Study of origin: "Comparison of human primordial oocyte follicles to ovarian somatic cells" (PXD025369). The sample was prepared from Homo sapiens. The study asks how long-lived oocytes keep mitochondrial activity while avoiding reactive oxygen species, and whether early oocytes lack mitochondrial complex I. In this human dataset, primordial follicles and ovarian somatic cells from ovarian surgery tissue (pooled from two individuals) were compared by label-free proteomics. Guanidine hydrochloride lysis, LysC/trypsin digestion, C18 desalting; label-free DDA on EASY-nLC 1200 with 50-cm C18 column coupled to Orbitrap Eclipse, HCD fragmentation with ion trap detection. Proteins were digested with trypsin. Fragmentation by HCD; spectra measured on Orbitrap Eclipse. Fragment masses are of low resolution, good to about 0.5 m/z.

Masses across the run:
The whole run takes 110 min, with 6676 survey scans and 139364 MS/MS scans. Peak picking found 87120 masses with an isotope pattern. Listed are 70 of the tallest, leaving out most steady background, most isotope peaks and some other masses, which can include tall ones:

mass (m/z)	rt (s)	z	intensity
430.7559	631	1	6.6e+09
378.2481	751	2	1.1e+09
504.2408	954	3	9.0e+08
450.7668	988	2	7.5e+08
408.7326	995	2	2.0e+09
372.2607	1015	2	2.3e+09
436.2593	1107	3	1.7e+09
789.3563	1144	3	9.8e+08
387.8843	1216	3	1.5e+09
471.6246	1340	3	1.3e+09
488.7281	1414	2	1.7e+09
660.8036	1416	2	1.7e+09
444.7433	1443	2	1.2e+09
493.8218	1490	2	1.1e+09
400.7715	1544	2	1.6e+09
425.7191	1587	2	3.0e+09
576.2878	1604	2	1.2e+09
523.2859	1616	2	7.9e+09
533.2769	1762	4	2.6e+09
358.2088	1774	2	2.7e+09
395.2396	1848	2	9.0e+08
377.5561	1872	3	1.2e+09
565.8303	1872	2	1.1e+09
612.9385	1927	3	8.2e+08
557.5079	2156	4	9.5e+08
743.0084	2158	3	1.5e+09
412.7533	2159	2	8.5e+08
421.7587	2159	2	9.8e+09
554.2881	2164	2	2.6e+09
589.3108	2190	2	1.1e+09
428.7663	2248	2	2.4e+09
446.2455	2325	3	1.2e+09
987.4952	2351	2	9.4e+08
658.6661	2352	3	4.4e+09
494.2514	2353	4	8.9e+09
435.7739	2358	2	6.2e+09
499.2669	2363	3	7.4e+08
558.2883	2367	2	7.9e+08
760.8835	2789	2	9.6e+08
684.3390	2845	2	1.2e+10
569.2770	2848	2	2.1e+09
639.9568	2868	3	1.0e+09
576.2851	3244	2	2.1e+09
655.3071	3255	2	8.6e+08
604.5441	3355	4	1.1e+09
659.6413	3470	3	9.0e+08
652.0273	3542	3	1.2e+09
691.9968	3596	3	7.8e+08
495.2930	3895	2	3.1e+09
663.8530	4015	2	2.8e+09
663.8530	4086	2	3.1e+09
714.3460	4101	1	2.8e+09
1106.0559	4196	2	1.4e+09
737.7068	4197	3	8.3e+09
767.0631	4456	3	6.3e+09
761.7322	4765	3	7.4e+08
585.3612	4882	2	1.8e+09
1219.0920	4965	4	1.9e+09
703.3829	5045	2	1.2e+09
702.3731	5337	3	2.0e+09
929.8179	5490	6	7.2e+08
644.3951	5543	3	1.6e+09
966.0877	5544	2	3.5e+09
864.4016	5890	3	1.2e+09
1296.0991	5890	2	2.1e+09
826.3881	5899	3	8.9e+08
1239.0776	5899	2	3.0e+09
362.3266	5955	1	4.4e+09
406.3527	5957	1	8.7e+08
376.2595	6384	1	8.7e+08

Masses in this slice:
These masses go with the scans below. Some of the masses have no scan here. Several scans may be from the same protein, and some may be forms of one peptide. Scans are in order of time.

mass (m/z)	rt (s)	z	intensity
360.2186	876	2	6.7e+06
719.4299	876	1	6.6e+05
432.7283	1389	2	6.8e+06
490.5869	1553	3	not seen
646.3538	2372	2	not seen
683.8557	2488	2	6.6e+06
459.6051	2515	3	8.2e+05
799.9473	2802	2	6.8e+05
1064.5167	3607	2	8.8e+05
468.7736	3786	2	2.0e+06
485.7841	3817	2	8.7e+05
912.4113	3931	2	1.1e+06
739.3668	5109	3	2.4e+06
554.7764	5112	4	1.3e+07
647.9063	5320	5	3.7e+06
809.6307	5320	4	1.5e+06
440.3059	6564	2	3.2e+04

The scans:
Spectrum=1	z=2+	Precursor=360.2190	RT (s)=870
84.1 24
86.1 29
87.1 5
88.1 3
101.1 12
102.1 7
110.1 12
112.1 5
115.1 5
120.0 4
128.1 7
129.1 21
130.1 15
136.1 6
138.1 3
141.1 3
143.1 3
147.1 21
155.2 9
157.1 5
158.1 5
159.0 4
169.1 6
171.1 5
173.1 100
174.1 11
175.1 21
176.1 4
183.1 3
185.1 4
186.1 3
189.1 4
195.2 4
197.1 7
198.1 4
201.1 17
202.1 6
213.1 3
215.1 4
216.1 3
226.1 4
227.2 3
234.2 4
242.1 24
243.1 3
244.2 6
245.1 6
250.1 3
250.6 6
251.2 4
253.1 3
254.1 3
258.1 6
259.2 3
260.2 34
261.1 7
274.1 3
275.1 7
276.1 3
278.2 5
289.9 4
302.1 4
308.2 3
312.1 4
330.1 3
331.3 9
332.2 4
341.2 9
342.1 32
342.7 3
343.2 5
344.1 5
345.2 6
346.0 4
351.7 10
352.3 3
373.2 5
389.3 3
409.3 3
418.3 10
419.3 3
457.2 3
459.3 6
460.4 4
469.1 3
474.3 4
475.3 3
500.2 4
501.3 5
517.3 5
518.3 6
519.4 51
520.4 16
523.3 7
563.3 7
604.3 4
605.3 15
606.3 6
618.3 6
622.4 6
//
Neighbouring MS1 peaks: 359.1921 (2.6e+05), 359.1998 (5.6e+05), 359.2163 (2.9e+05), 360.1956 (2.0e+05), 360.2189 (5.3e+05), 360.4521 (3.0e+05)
Marked peaks: y1 = 147.1, y2 = 260.2, y3 = 331.3, y4 = 418.3, y5 = 519.4, b2 = 201.1, b4 = 389.3, y1-H2O = 129.1, y2-H2O = 242.1, b2-H2O = 183.1, a2 = 173.1, imm. L/I = 86.1, y4 M+1 = 419.3, y5 M+1 = 520.4
Best hit: TVTSALK [0.98]

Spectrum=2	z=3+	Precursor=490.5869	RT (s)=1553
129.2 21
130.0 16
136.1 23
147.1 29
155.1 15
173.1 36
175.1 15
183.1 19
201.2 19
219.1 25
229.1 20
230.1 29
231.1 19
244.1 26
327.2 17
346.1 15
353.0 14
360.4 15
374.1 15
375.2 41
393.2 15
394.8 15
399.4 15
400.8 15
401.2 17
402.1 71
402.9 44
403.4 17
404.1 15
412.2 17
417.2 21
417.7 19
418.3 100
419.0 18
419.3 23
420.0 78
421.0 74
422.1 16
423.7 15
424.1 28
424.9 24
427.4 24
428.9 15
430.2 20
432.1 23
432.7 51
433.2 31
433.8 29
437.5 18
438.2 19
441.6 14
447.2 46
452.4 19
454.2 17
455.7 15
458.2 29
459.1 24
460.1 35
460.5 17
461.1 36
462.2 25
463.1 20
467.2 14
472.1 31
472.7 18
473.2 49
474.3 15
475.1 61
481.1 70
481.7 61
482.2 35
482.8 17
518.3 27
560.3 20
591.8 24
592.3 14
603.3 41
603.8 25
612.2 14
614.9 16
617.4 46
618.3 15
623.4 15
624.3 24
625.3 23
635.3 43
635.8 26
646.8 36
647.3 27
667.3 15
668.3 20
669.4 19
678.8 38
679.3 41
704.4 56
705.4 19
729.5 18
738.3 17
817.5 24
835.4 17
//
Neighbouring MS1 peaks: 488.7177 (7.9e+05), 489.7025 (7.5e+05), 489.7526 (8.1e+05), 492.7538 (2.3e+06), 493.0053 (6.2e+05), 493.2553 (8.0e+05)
Marked peaks: y1 = 147.1, y3 = 360.4, y4 = 447.2, y5 = 560.3, y6 = 617.4, y7 = 704.4, y8 = 817.5, y10++ = 518.3, y11++ = 591.8, y12++ = 635.3, y13++ = 679.3, b2 = 201.2, b8++ = 427.4, b9++ = 455.7, b4-H2O = 417.2, a2 = 173.1, y6 M+1 = 618.3, y7 M+1 = 705.4
Best hit: LSSM(+15.99)AM(+15.99)ISGLSGRK [0.99]

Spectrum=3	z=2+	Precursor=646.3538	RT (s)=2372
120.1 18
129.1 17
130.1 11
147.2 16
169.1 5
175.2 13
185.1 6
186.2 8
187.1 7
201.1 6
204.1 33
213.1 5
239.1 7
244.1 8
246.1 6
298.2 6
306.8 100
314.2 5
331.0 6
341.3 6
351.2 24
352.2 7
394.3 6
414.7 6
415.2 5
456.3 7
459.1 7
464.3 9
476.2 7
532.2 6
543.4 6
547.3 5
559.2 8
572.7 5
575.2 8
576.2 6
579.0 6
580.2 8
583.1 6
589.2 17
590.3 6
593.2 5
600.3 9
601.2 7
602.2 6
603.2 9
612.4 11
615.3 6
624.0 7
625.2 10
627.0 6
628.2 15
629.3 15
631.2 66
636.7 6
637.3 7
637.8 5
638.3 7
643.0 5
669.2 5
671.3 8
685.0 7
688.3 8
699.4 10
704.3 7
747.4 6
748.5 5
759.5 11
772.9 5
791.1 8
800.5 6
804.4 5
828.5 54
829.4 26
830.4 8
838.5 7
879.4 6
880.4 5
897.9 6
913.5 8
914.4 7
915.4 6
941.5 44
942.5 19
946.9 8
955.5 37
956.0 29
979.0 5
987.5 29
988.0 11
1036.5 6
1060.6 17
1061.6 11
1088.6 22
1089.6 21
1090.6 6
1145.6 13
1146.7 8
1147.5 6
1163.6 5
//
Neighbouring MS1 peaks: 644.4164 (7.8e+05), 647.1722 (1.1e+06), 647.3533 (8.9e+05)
Marked peaks: y1 = 147.2, y2 = 204.1, y3 = 351.2, y4 = 464.3, y10 = 1036.5, b6 = 600.3, b7 = 699.4, b8 = 828.5, b9 = 941.5, b10 = 1088.6, b11 = 1145.6, y1-H2O = 129.1, y2-H2O = 186.2, b2-NH3 = 239.1, a8 = 800.5, a9 = 913.5, a10 = 1060.6, imm. F = 120.1, y3 M+1 = 352.2, b8 M+1 = 829.4, b9 M+1 = 942.5, b11 M+1 = 1146.7
Best hit: VRAGESVELFGK [0.99]

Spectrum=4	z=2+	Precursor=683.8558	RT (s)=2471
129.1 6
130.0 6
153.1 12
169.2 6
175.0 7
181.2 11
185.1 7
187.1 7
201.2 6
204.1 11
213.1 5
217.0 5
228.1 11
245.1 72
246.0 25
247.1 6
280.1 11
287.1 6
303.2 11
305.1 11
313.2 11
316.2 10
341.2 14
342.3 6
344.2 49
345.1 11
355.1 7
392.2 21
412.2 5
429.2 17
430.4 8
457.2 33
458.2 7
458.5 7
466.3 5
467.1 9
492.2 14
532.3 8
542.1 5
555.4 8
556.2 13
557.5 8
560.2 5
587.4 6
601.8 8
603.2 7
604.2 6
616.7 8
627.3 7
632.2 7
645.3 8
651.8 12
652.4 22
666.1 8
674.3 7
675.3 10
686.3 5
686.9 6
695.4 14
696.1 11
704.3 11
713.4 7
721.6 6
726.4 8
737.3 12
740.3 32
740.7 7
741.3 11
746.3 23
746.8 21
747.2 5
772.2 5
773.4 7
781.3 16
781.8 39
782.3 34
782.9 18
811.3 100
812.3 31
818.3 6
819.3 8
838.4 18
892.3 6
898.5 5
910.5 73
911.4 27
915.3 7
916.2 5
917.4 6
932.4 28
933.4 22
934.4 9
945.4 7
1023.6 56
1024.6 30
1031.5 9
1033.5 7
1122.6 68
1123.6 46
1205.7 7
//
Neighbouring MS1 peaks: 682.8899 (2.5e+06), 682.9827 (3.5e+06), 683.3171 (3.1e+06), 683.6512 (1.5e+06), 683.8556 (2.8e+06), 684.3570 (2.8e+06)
Marked peaks: y2 = 204.1, y3 = 305.1, y4 = 392.2, y5 = 555.4, y7 = 740.3, y8 = 811.3, y9 = 910.5, y10 = 1023.6, y11 = 1122.6, b2 = 245.1, b3 = 344.2, b4 = 457.2, b5 = 556.2, b6 = 627.3, y1-H2O = 129.1, y1-NH3 = 130.0, y2-NH3 = 187.1, y3-H2O = 287.1, a2 = 217.0, a3 = 316.2, a4 = 429.2, b4 M+1 = 458.2, y8 M+1 = 812.3, y9 M+1 = 911.4, y10 M+1 = 1024.6, y11 M+1 = 1123.6
Best hit: PM(+15.99)VLVAGQYSTGK [0.90] or P(+15.99)MVLVAGQYSTGK [0.10]
Too few site-determining ions to place the modification firmly.

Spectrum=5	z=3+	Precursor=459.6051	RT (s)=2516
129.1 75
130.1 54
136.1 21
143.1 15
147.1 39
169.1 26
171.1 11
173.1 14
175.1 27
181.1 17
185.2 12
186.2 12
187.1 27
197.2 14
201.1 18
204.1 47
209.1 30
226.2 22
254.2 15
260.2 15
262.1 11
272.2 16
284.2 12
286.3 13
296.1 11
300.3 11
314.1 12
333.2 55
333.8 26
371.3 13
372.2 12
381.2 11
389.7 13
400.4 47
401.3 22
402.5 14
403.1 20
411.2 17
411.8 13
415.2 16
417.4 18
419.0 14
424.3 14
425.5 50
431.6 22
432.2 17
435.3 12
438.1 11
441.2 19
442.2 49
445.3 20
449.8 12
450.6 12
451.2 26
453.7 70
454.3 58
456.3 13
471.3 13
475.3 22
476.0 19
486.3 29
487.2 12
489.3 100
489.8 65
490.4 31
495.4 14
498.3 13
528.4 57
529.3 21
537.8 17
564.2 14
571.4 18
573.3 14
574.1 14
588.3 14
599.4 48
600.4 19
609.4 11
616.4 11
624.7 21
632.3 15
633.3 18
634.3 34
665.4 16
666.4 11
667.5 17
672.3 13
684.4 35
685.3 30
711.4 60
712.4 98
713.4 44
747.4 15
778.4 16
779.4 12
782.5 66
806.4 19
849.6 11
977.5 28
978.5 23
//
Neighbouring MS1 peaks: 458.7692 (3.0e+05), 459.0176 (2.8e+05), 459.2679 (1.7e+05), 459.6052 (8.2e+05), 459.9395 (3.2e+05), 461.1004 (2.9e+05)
Marked peaks: y1 = 147.1, y2 = 204.1, y4 = 400.4, y5 = 471.3, y6 = 528.4, y7 = 665.4, y7++ = 333.2, y8 = 778.4, y8++ = 389.7, b3 = 371.3, b4 = 486.3, b5 = 599.4, b5++ = 300.3, b6 = 712.4, b7 = 849.6, b7++ = 425.5, b9 = 977.5, b9++ = 489.3, b10++ = 537.8, y1-H2O = 129.1, b2-H2O = 197.2, b3++ or y2-H2O = 186.2, a2 or y2-NH3 = 187.1, b4 M+1 = 487.2, y6 M+1 = 529.3, b5 M+1 = 600.4, b6 M+1 = 713.4
Best hit: TLRDLIHGAPVGK [0.99]

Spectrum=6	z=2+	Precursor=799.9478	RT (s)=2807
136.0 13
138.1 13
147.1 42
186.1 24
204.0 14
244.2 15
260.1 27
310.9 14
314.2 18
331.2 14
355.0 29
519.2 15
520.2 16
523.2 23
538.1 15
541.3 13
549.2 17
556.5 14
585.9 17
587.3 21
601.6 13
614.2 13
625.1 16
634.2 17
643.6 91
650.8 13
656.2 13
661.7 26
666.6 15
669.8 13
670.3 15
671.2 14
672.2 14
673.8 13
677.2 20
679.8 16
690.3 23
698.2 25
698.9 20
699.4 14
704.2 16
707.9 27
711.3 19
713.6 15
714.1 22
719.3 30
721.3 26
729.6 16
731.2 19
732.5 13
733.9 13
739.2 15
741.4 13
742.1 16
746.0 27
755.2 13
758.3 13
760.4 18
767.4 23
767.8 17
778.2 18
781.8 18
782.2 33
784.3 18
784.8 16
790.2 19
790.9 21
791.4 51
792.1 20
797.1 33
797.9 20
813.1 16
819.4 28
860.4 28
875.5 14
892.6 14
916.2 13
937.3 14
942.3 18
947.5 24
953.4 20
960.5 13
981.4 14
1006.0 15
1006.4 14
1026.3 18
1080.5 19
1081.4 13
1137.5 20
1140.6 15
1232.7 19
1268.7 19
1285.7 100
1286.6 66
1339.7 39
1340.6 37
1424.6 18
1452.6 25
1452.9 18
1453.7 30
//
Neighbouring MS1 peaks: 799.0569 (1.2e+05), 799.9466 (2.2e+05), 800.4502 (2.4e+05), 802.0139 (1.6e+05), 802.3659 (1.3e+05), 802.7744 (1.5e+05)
Compared with scan 1, the neutral mass is about 879.46 Da heavier. Recurring here: that scan's y1, y2, y3 and y5. Moved by the same mass: scan 1's b2 to 1080.5 (b10 here).
Marked peaks: y1 = 147.1, y2 = 260.1, y3 = 331.2, y5 = 519.2, y7 = 719.3, y8 = 875.5, y12 = 1285.7, y12++ = 643.6, b2 = 186.1, b9 = 981.4, b10 = 1080.5, b13 = 1339.7, b14 = 1452.6, b5-NH3 = 523.2, b3 or y3-NH3 = 314.2, b12 or y12-NH3 = 1268.7, precursor-H2O++ = 790.9, b10 M+1 = 1081.4, y12 M+1 = 1286.6, b13 M+1 = 1340.6
Best hit: GQQPEAIRTVTSALK [0.99]

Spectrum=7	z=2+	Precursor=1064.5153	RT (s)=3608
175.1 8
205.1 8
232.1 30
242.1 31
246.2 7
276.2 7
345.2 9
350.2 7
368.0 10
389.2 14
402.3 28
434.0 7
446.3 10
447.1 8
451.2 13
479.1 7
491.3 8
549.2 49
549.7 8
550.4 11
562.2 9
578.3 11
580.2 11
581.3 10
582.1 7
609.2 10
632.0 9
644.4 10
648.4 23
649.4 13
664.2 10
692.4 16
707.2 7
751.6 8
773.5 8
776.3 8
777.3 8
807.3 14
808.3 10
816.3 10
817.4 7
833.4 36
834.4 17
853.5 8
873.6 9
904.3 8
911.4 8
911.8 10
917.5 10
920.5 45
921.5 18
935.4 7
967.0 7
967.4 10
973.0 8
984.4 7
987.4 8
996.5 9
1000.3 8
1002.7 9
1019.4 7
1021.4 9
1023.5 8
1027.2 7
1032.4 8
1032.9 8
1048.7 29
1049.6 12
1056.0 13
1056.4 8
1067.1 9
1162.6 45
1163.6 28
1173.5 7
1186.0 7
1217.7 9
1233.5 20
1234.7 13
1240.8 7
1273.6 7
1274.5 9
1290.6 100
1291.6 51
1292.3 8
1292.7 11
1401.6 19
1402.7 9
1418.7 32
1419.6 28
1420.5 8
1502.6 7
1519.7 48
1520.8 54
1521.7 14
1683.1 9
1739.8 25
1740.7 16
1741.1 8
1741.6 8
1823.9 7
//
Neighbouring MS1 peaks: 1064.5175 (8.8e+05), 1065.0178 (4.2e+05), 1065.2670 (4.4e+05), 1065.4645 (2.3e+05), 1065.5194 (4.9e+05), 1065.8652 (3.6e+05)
Marked peaks: y1 = 175.1, y2 = 232.1, y3 = 345.2, y4 = 402.3, y5 = 549.2, y6 = 648.4, y7 = 776.3, y8 = 833.4, y9 = 920.5, y10 = 1048.7, y11 = 1162.6, y12 = 1233.5, y13 = 1290.6, y14 = 1418.7, y15 = 1519.7, y17 = 1739.8, b2 = 242.1, b3 = 389.2, b4 = 446.3, b5 = 609.2, y13-NH3 = 1273.6, y14-NH3 = 1401.6, b6-H2O = 692.4, y8 M+1 = 834.4, y9 M+1 = 921.5, y10 M+1 = 1049.6, y11 M+1 = 1163.6, y12 M+1 = 1234.7, y13 M+1 = 1291.6, y14-NH3 M+1 = 1402.7, y14 M+1 = 1419.6, y15 M+1 = 1520.8, y17 M+1 = 1740.7
Best hit: LQM(+15.99)GYTQGANQSGQVFGLGR [0.99]

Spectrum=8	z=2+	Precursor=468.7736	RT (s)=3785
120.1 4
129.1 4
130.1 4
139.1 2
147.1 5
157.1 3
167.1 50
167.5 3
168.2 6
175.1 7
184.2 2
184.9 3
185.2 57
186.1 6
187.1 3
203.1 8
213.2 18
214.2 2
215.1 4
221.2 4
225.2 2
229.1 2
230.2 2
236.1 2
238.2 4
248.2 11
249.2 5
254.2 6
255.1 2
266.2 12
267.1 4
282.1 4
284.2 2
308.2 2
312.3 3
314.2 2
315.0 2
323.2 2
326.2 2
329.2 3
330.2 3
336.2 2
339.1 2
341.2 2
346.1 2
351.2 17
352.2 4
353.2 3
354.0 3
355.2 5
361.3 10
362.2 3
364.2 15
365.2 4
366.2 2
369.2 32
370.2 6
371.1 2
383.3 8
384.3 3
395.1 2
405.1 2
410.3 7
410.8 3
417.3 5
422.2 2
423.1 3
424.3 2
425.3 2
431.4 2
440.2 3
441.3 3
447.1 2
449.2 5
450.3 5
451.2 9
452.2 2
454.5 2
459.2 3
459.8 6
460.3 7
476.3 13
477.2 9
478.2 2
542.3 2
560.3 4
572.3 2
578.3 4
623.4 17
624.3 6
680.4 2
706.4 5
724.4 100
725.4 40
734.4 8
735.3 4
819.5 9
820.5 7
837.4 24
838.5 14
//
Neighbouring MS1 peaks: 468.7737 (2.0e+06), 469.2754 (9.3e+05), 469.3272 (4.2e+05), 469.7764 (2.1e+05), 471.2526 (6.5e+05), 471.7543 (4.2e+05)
Marked peaks: y1 = 147.1, y2 = 248.2, y3 = 361.3, y4 = 476.3, y5 = 623.4, y6 = 724.4, y7 = 837.4, b2 = 213.2, y1-H2O = 129.1, y1-NH3 = 130.1, y6-H2O = 706.4, y7-H2O = 819.5, a2 = 185.2, imm. F = 120.1, y3 M+1 = 362.2, y5 M+1 = 624.3, y6 M+1 = 725.4, y7 M+1 = 838.5
Best hit: VLTFDLTK [0.98]

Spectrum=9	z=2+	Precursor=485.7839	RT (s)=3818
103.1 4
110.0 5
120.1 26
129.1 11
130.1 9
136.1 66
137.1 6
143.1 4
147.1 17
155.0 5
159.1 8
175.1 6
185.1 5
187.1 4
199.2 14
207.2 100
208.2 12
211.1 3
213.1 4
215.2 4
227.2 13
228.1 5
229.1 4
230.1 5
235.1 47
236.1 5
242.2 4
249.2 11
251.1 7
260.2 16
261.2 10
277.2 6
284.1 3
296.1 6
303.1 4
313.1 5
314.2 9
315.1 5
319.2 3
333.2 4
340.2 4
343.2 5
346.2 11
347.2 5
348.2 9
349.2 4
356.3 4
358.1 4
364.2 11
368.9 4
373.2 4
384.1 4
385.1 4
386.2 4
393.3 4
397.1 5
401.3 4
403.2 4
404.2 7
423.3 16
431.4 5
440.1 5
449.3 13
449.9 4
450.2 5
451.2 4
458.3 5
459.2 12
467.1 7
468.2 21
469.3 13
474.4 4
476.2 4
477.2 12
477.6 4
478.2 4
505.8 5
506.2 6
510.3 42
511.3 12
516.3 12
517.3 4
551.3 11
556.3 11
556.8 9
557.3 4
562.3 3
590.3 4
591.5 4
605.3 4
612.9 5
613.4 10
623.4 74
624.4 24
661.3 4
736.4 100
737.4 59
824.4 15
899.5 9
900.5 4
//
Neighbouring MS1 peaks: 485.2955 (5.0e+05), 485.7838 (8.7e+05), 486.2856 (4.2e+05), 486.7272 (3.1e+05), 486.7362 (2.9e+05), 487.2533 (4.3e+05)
Marked peaks: y1 = 147.1, y2 = 260.2, y3 = 423.3, y4 = 510.3, y5 = 623.4, y6 = 736.4, y7 = 899.5, b2 = 235.1, b3 = 348.2, b7 = 824.4, y1-H2O = 129.1, y2-H2O = 242.2, y5-H2O = 605.3, a2 = 207.2, imm. Y = 136.1, y4 M+1 = 511.3, y5 M+1 = 624.4, y6 M+1 = 737.4, y7 M+1 = 900.5
Best hit: AYIISYLK [0.99]

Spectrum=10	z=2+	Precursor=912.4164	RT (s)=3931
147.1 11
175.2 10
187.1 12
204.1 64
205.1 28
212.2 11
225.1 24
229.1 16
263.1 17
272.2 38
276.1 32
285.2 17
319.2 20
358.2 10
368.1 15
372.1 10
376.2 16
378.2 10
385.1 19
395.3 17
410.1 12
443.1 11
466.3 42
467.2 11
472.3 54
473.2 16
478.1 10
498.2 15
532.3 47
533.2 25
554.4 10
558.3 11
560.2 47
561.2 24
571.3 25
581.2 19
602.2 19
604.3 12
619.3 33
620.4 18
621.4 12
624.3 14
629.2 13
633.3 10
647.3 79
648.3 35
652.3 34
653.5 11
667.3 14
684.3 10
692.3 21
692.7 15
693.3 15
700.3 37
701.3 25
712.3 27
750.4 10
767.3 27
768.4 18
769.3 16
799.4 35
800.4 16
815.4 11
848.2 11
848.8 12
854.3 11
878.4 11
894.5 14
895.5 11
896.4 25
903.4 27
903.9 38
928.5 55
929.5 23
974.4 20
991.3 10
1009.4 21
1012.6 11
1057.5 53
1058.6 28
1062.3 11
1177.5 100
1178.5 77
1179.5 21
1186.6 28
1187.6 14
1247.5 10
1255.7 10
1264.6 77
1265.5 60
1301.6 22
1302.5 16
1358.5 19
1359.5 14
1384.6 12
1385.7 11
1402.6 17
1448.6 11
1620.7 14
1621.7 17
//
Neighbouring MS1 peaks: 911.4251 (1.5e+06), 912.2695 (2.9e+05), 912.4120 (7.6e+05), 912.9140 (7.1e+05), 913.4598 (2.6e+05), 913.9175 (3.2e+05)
Marked peaks: y1 = 147.1, y2 = 204.1, y3 = 319.2, y4 = 466.3, y5 = 581.2, y6 = 652.3, y7 = 767.3, y8 = 896.4, y9 = 1009.4, y11 = 1177.5, y12 = 1264.6, b2 = 205.1, b3 = 276.1, b5 = 560.2, b6 = 647.3, b8 = 815.4, b9 = 928.5, b10 = 1057.5, b13 = 1358.5, b15 = 1620.7, y13-NH3 = 1384.6, b6-H2O = 629.2, a4 = 395.3, a5 = 532.3, a6 = 619.3, b2-H2O or y2-NH3 = 187.1, precursor-H2O++ = 903.4, y4 M+1 = 467.2, b5 M+1 = 561.2, b6 M+1 = 648.3, b9 M+1 = 929.5, b10 M+1 = 1058.6, y11 M+1 = 1178.5, y12 M+1 = 1265.5, b13 M+1 = 1359.5, y13-NH3 M+1 = 1385.7, b15 M+1 = 1621.7
Best hit: FGAFHSPALEDADFDGK [0.99]

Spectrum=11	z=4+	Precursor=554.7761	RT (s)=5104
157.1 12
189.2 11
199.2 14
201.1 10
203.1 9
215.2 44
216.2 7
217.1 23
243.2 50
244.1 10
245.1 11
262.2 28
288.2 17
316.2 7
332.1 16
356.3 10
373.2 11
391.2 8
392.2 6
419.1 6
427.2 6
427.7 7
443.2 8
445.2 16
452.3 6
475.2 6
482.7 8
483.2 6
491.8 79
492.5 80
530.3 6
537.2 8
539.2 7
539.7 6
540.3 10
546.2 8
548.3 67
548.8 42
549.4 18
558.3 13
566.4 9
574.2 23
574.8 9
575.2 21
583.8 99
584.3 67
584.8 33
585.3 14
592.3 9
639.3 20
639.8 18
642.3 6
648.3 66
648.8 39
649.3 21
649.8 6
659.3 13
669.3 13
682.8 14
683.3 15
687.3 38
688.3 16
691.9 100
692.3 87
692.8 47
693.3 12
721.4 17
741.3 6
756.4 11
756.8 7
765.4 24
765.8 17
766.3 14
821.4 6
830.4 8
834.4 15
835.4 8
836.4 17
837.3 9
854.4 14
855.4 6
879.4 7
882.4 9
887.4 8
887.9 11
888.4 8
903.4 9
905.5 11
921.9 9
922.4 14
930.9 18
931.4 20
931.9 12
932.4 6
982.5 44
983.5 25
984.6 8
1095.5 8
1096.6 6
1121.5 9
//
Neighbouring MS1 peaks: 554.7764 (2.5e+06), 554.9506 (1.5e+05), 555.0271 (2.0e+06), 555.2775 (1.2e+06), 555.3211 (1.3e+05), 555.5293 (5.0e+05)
Marked peaks: y2 = 262.2, y3 = 391.2, y6 = 741.3, y7 = 854.4, y7++ = 427.7, y9 = 982.5, y9++ = 491.8, y10 = 1095.5, y10++ = 548.3, y11++ = 583.8, y12++ = 648.3, y13++ = 691.9, y14++ = 765.4, y16++ = 887.9, y17++ = 931.4, b2 = 243.2, b3 = 356.3, b4 = 443.2, b5 = 558.3, b6 = 687.3, b7 = 834.4, b10 = 1121.5, y2-NH3 = 245.1, y3-H2O = 373.2, b5-H2O = 540.3, b6-H2O = 669.3, b8-H2O = 903.4, a2 = 215.2, a5 = 530.3, b6 M+1 = 688.3, b7 M+1 = 835.4, y7 M+1 = 855.4, y9 M+1 = 983.5, y10 M+1 = 1096.6
Best hit: LEISDEFSEAIGALRGHEDK [0.99]

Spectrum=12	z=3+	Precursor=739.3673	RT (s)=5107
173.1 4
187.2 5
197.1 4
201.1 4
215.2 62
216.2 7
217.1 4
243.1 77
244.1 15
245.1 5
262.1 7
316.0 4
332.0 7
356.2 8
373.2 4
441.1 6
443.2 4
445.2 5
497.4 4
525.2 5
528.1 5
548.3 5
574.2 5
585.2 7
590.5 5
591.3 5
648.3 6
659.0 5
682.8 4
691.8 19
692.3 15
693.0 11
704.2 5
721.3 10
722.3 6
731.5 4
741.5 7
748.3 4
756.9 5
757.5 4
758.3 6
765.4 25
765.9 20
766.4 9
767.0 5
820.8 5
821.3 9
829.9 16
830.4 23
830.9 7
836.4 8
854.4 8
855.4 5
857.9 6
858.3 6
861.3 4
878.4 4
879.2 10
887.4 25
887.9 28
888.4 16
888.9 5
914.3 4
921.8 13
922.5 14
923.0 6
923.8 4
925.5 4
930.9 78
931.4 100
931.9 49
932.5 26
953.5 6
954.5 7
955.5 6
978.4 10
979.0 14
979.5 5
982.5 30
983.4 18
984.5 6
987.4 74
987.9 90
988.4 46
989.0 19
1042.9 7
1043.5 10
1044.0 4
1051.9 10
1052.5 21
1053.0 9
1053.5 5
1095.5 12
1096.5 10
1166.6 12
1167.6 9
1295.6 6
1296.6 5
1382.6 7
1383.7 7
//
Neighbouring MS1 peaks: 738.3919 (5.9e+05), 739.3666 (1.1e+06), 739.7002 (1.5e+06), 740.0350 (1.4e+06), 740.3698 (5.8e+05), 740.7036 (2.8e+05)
The same neutral mass as scan 11, at another charge and at about the same time. The peaks in common include scan 11's y9, y10, y10++, y12++, y13++, y14++, y16++ and y17++.
Marked peaks: y2 = 262.1, y4 = 528.1, y5 = 585.2, y6 = 741.5, y7 = 854.4, y8 = 925.5, y9 = 982.5, y10 = 1095.5, y10++ = 548.3, y11 = 1166.6, y12 = 1295.6, y12++ = 648.3, y13 = 1382.6, y13++ = 691.8, y14++ = 765.4, y15++ = 830.4, y16++ = 887.9, y17++ = 931.4, y18++ = 987.9, y19++ = 1052.5, b2 = 243.1, b3 = 356.2, b4 = 443.2, y3-H2O = 373.2, a2 = 215.2, b18++ or y18-H2O++ = 978.4, y7 M+1 = 855.4, y9 M+1 = 983.4, y10 M+1 = 1096.5, y11 M+1 = 1167.6, y12 M+1 = 1296.6
Best hit: LEISDEFSEAIGALRGHEDK [0.99]

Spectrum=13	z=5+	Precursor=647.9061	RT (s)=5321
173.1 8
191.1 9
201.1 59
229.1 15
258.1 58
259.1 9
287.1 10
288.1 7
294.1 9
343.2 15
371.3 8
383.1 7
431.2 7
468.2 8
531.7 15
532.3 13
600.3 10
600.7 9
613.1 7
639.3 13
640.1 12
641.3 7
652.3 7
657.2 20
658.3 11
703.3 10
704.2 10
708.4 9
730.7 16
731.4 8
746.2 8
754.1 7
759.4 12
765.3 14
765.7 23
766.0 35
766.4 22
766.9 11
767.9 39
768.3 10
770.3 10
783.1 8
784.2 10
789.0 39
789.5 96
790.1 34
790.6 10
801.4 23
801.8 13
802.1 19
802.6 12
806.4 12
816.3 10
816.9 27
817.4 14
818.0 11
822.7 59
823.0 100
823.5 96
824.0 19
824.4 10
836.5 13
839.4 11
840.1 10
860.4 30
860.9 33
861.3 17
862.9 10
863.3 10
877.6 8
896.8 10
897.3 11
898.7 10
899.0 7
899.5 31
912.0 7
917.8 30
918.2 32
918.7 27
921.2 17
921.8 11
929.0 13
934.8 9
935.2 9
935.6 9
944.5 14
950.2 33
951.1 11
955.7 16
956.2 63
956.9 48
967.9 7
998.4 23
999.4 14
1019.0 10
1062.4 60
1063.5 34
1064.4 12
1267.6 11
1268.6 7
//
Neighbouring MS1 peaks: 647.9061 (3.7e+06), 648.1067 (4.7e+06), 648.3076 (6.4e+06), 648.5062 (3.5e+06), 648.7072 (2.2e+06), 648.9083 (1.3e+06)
Marked peaks: y2 = 294.1, y3 = 431.2, y6 = 836.5, y8 = 1062.4, y8++ = 531.7, y20+++ = 823.0, y21+++ = 860.9, y22+++ = 899.0, y23+++ = 917.8, b3 = 258.1, b4 = 371.3, b7 = 657.2, b8 = 770.3, b5-NH3 = 468.2, b7-H2O = 639.3, b12++ or y9++ = 600.3, y16++ or b19++ = 1019.0, y8 M+1 = 1063.5
Best hit: AADLNGDLTATREEFTAFLHPEEFEHM(+15.99)K [0.99]

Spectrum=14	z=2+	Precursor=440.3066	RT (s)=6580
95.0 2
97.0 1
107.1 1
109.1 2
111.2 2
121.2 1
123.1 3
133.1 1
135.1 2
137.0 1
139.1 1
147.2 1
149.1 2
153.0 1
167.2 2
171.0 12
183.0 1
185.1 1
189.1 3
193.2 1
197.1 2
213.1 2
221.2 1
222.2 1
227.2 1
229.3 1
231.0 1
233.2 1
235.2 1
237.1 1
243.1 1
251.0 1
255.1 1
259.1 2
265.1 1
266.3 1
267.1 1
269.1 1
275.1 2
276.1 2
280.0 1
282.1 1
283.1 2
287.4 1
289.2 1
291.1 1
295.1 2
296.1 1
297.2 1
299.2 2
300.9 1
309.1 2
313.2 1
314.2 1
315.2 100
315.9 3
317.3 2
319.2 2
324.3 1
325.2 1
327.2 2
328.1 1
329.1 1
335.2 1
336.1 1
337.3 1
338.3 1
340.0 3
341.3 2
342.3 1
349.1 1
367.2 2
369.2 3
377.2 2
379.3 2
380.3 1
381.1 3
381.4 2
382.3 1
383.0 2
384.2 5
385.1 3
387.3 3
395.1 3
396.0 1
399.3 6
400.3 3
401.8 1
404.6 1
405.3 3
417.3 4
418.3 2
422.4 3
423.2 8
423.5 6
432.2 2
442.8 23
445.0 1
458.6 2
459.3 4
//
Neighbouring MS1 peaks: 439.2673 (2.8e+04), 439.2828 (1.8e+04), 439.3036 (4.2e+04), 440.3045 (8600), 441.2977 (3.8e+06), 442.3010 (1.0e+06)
Marked peaks: none made
Best hit: not identified

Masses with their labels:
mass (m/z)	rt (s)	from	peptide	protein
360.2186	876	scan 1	TVTSALK	EHD2
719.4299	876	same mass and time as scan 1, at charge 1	TVTSALK	EHD2
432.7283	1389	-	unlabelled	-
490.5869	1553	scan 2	LSSM(+15.99)AM(+15.99)ISGLSGRK	MYLK
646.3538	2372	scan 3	VRAGESVELFGK	MYLK
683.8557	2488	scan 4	PM(+15.99)VLVAGQYSTGK (site uncertain)	EHD2
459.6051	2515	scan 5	TLRDLIHGAPVGK	SMC1A
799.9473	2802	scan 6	GQQPEAIRTVTSALK	EHD2
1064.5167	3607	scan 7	LQM(+15.99)GYTQGANQSGQVFGLGR	CNN2
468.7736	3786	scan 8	VLTFDLTK	SMC1A
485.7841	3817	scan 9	AYIISYLK	EHD2 (or a close relative)
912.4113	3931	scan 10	FGAFHSPALEDADFDGK	EHD2
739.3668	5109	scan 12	LEISDEFSEAIGALRGHEDK	EHD2
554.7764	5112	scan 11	LEISDEFSEAIGALRGHEDK	EHD2
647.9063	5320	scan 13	AADLNGDLTATREEFTAFLHPEEFEHM(+15.99)K	RCN1
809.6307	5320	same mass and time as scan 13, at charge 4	AADLNGDLTATREEFTAFLHPEEFEHM(+15.99)K	RCN1
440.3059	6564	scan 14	unlabelled	-

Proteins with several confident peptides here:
- Scans 1, 4, 6, 9, 10, 11 and 12: 6 peptides of EH domain-containing protein 2 (EHD2, Q9NZN4). These scans cover residues 12-26, 42-71, 194-213 and 308-315 of its 543 residues. 1 of the peptides could also come from a close relative.
- Scans 2 and 3: 2 peptides of Myosin light chain kinase, smooth muscle (MYLK, Q15746). These scans cover residues 1249-1260 and 1758-1771 of its 1914 residues.
- Scans 5 and 8: 2 peptides of Structural maintenance of chromosomes protein 1A (SMC1A, Q14683). These scans cover residues 60-72 and 1215-1222 of its 1233 residues.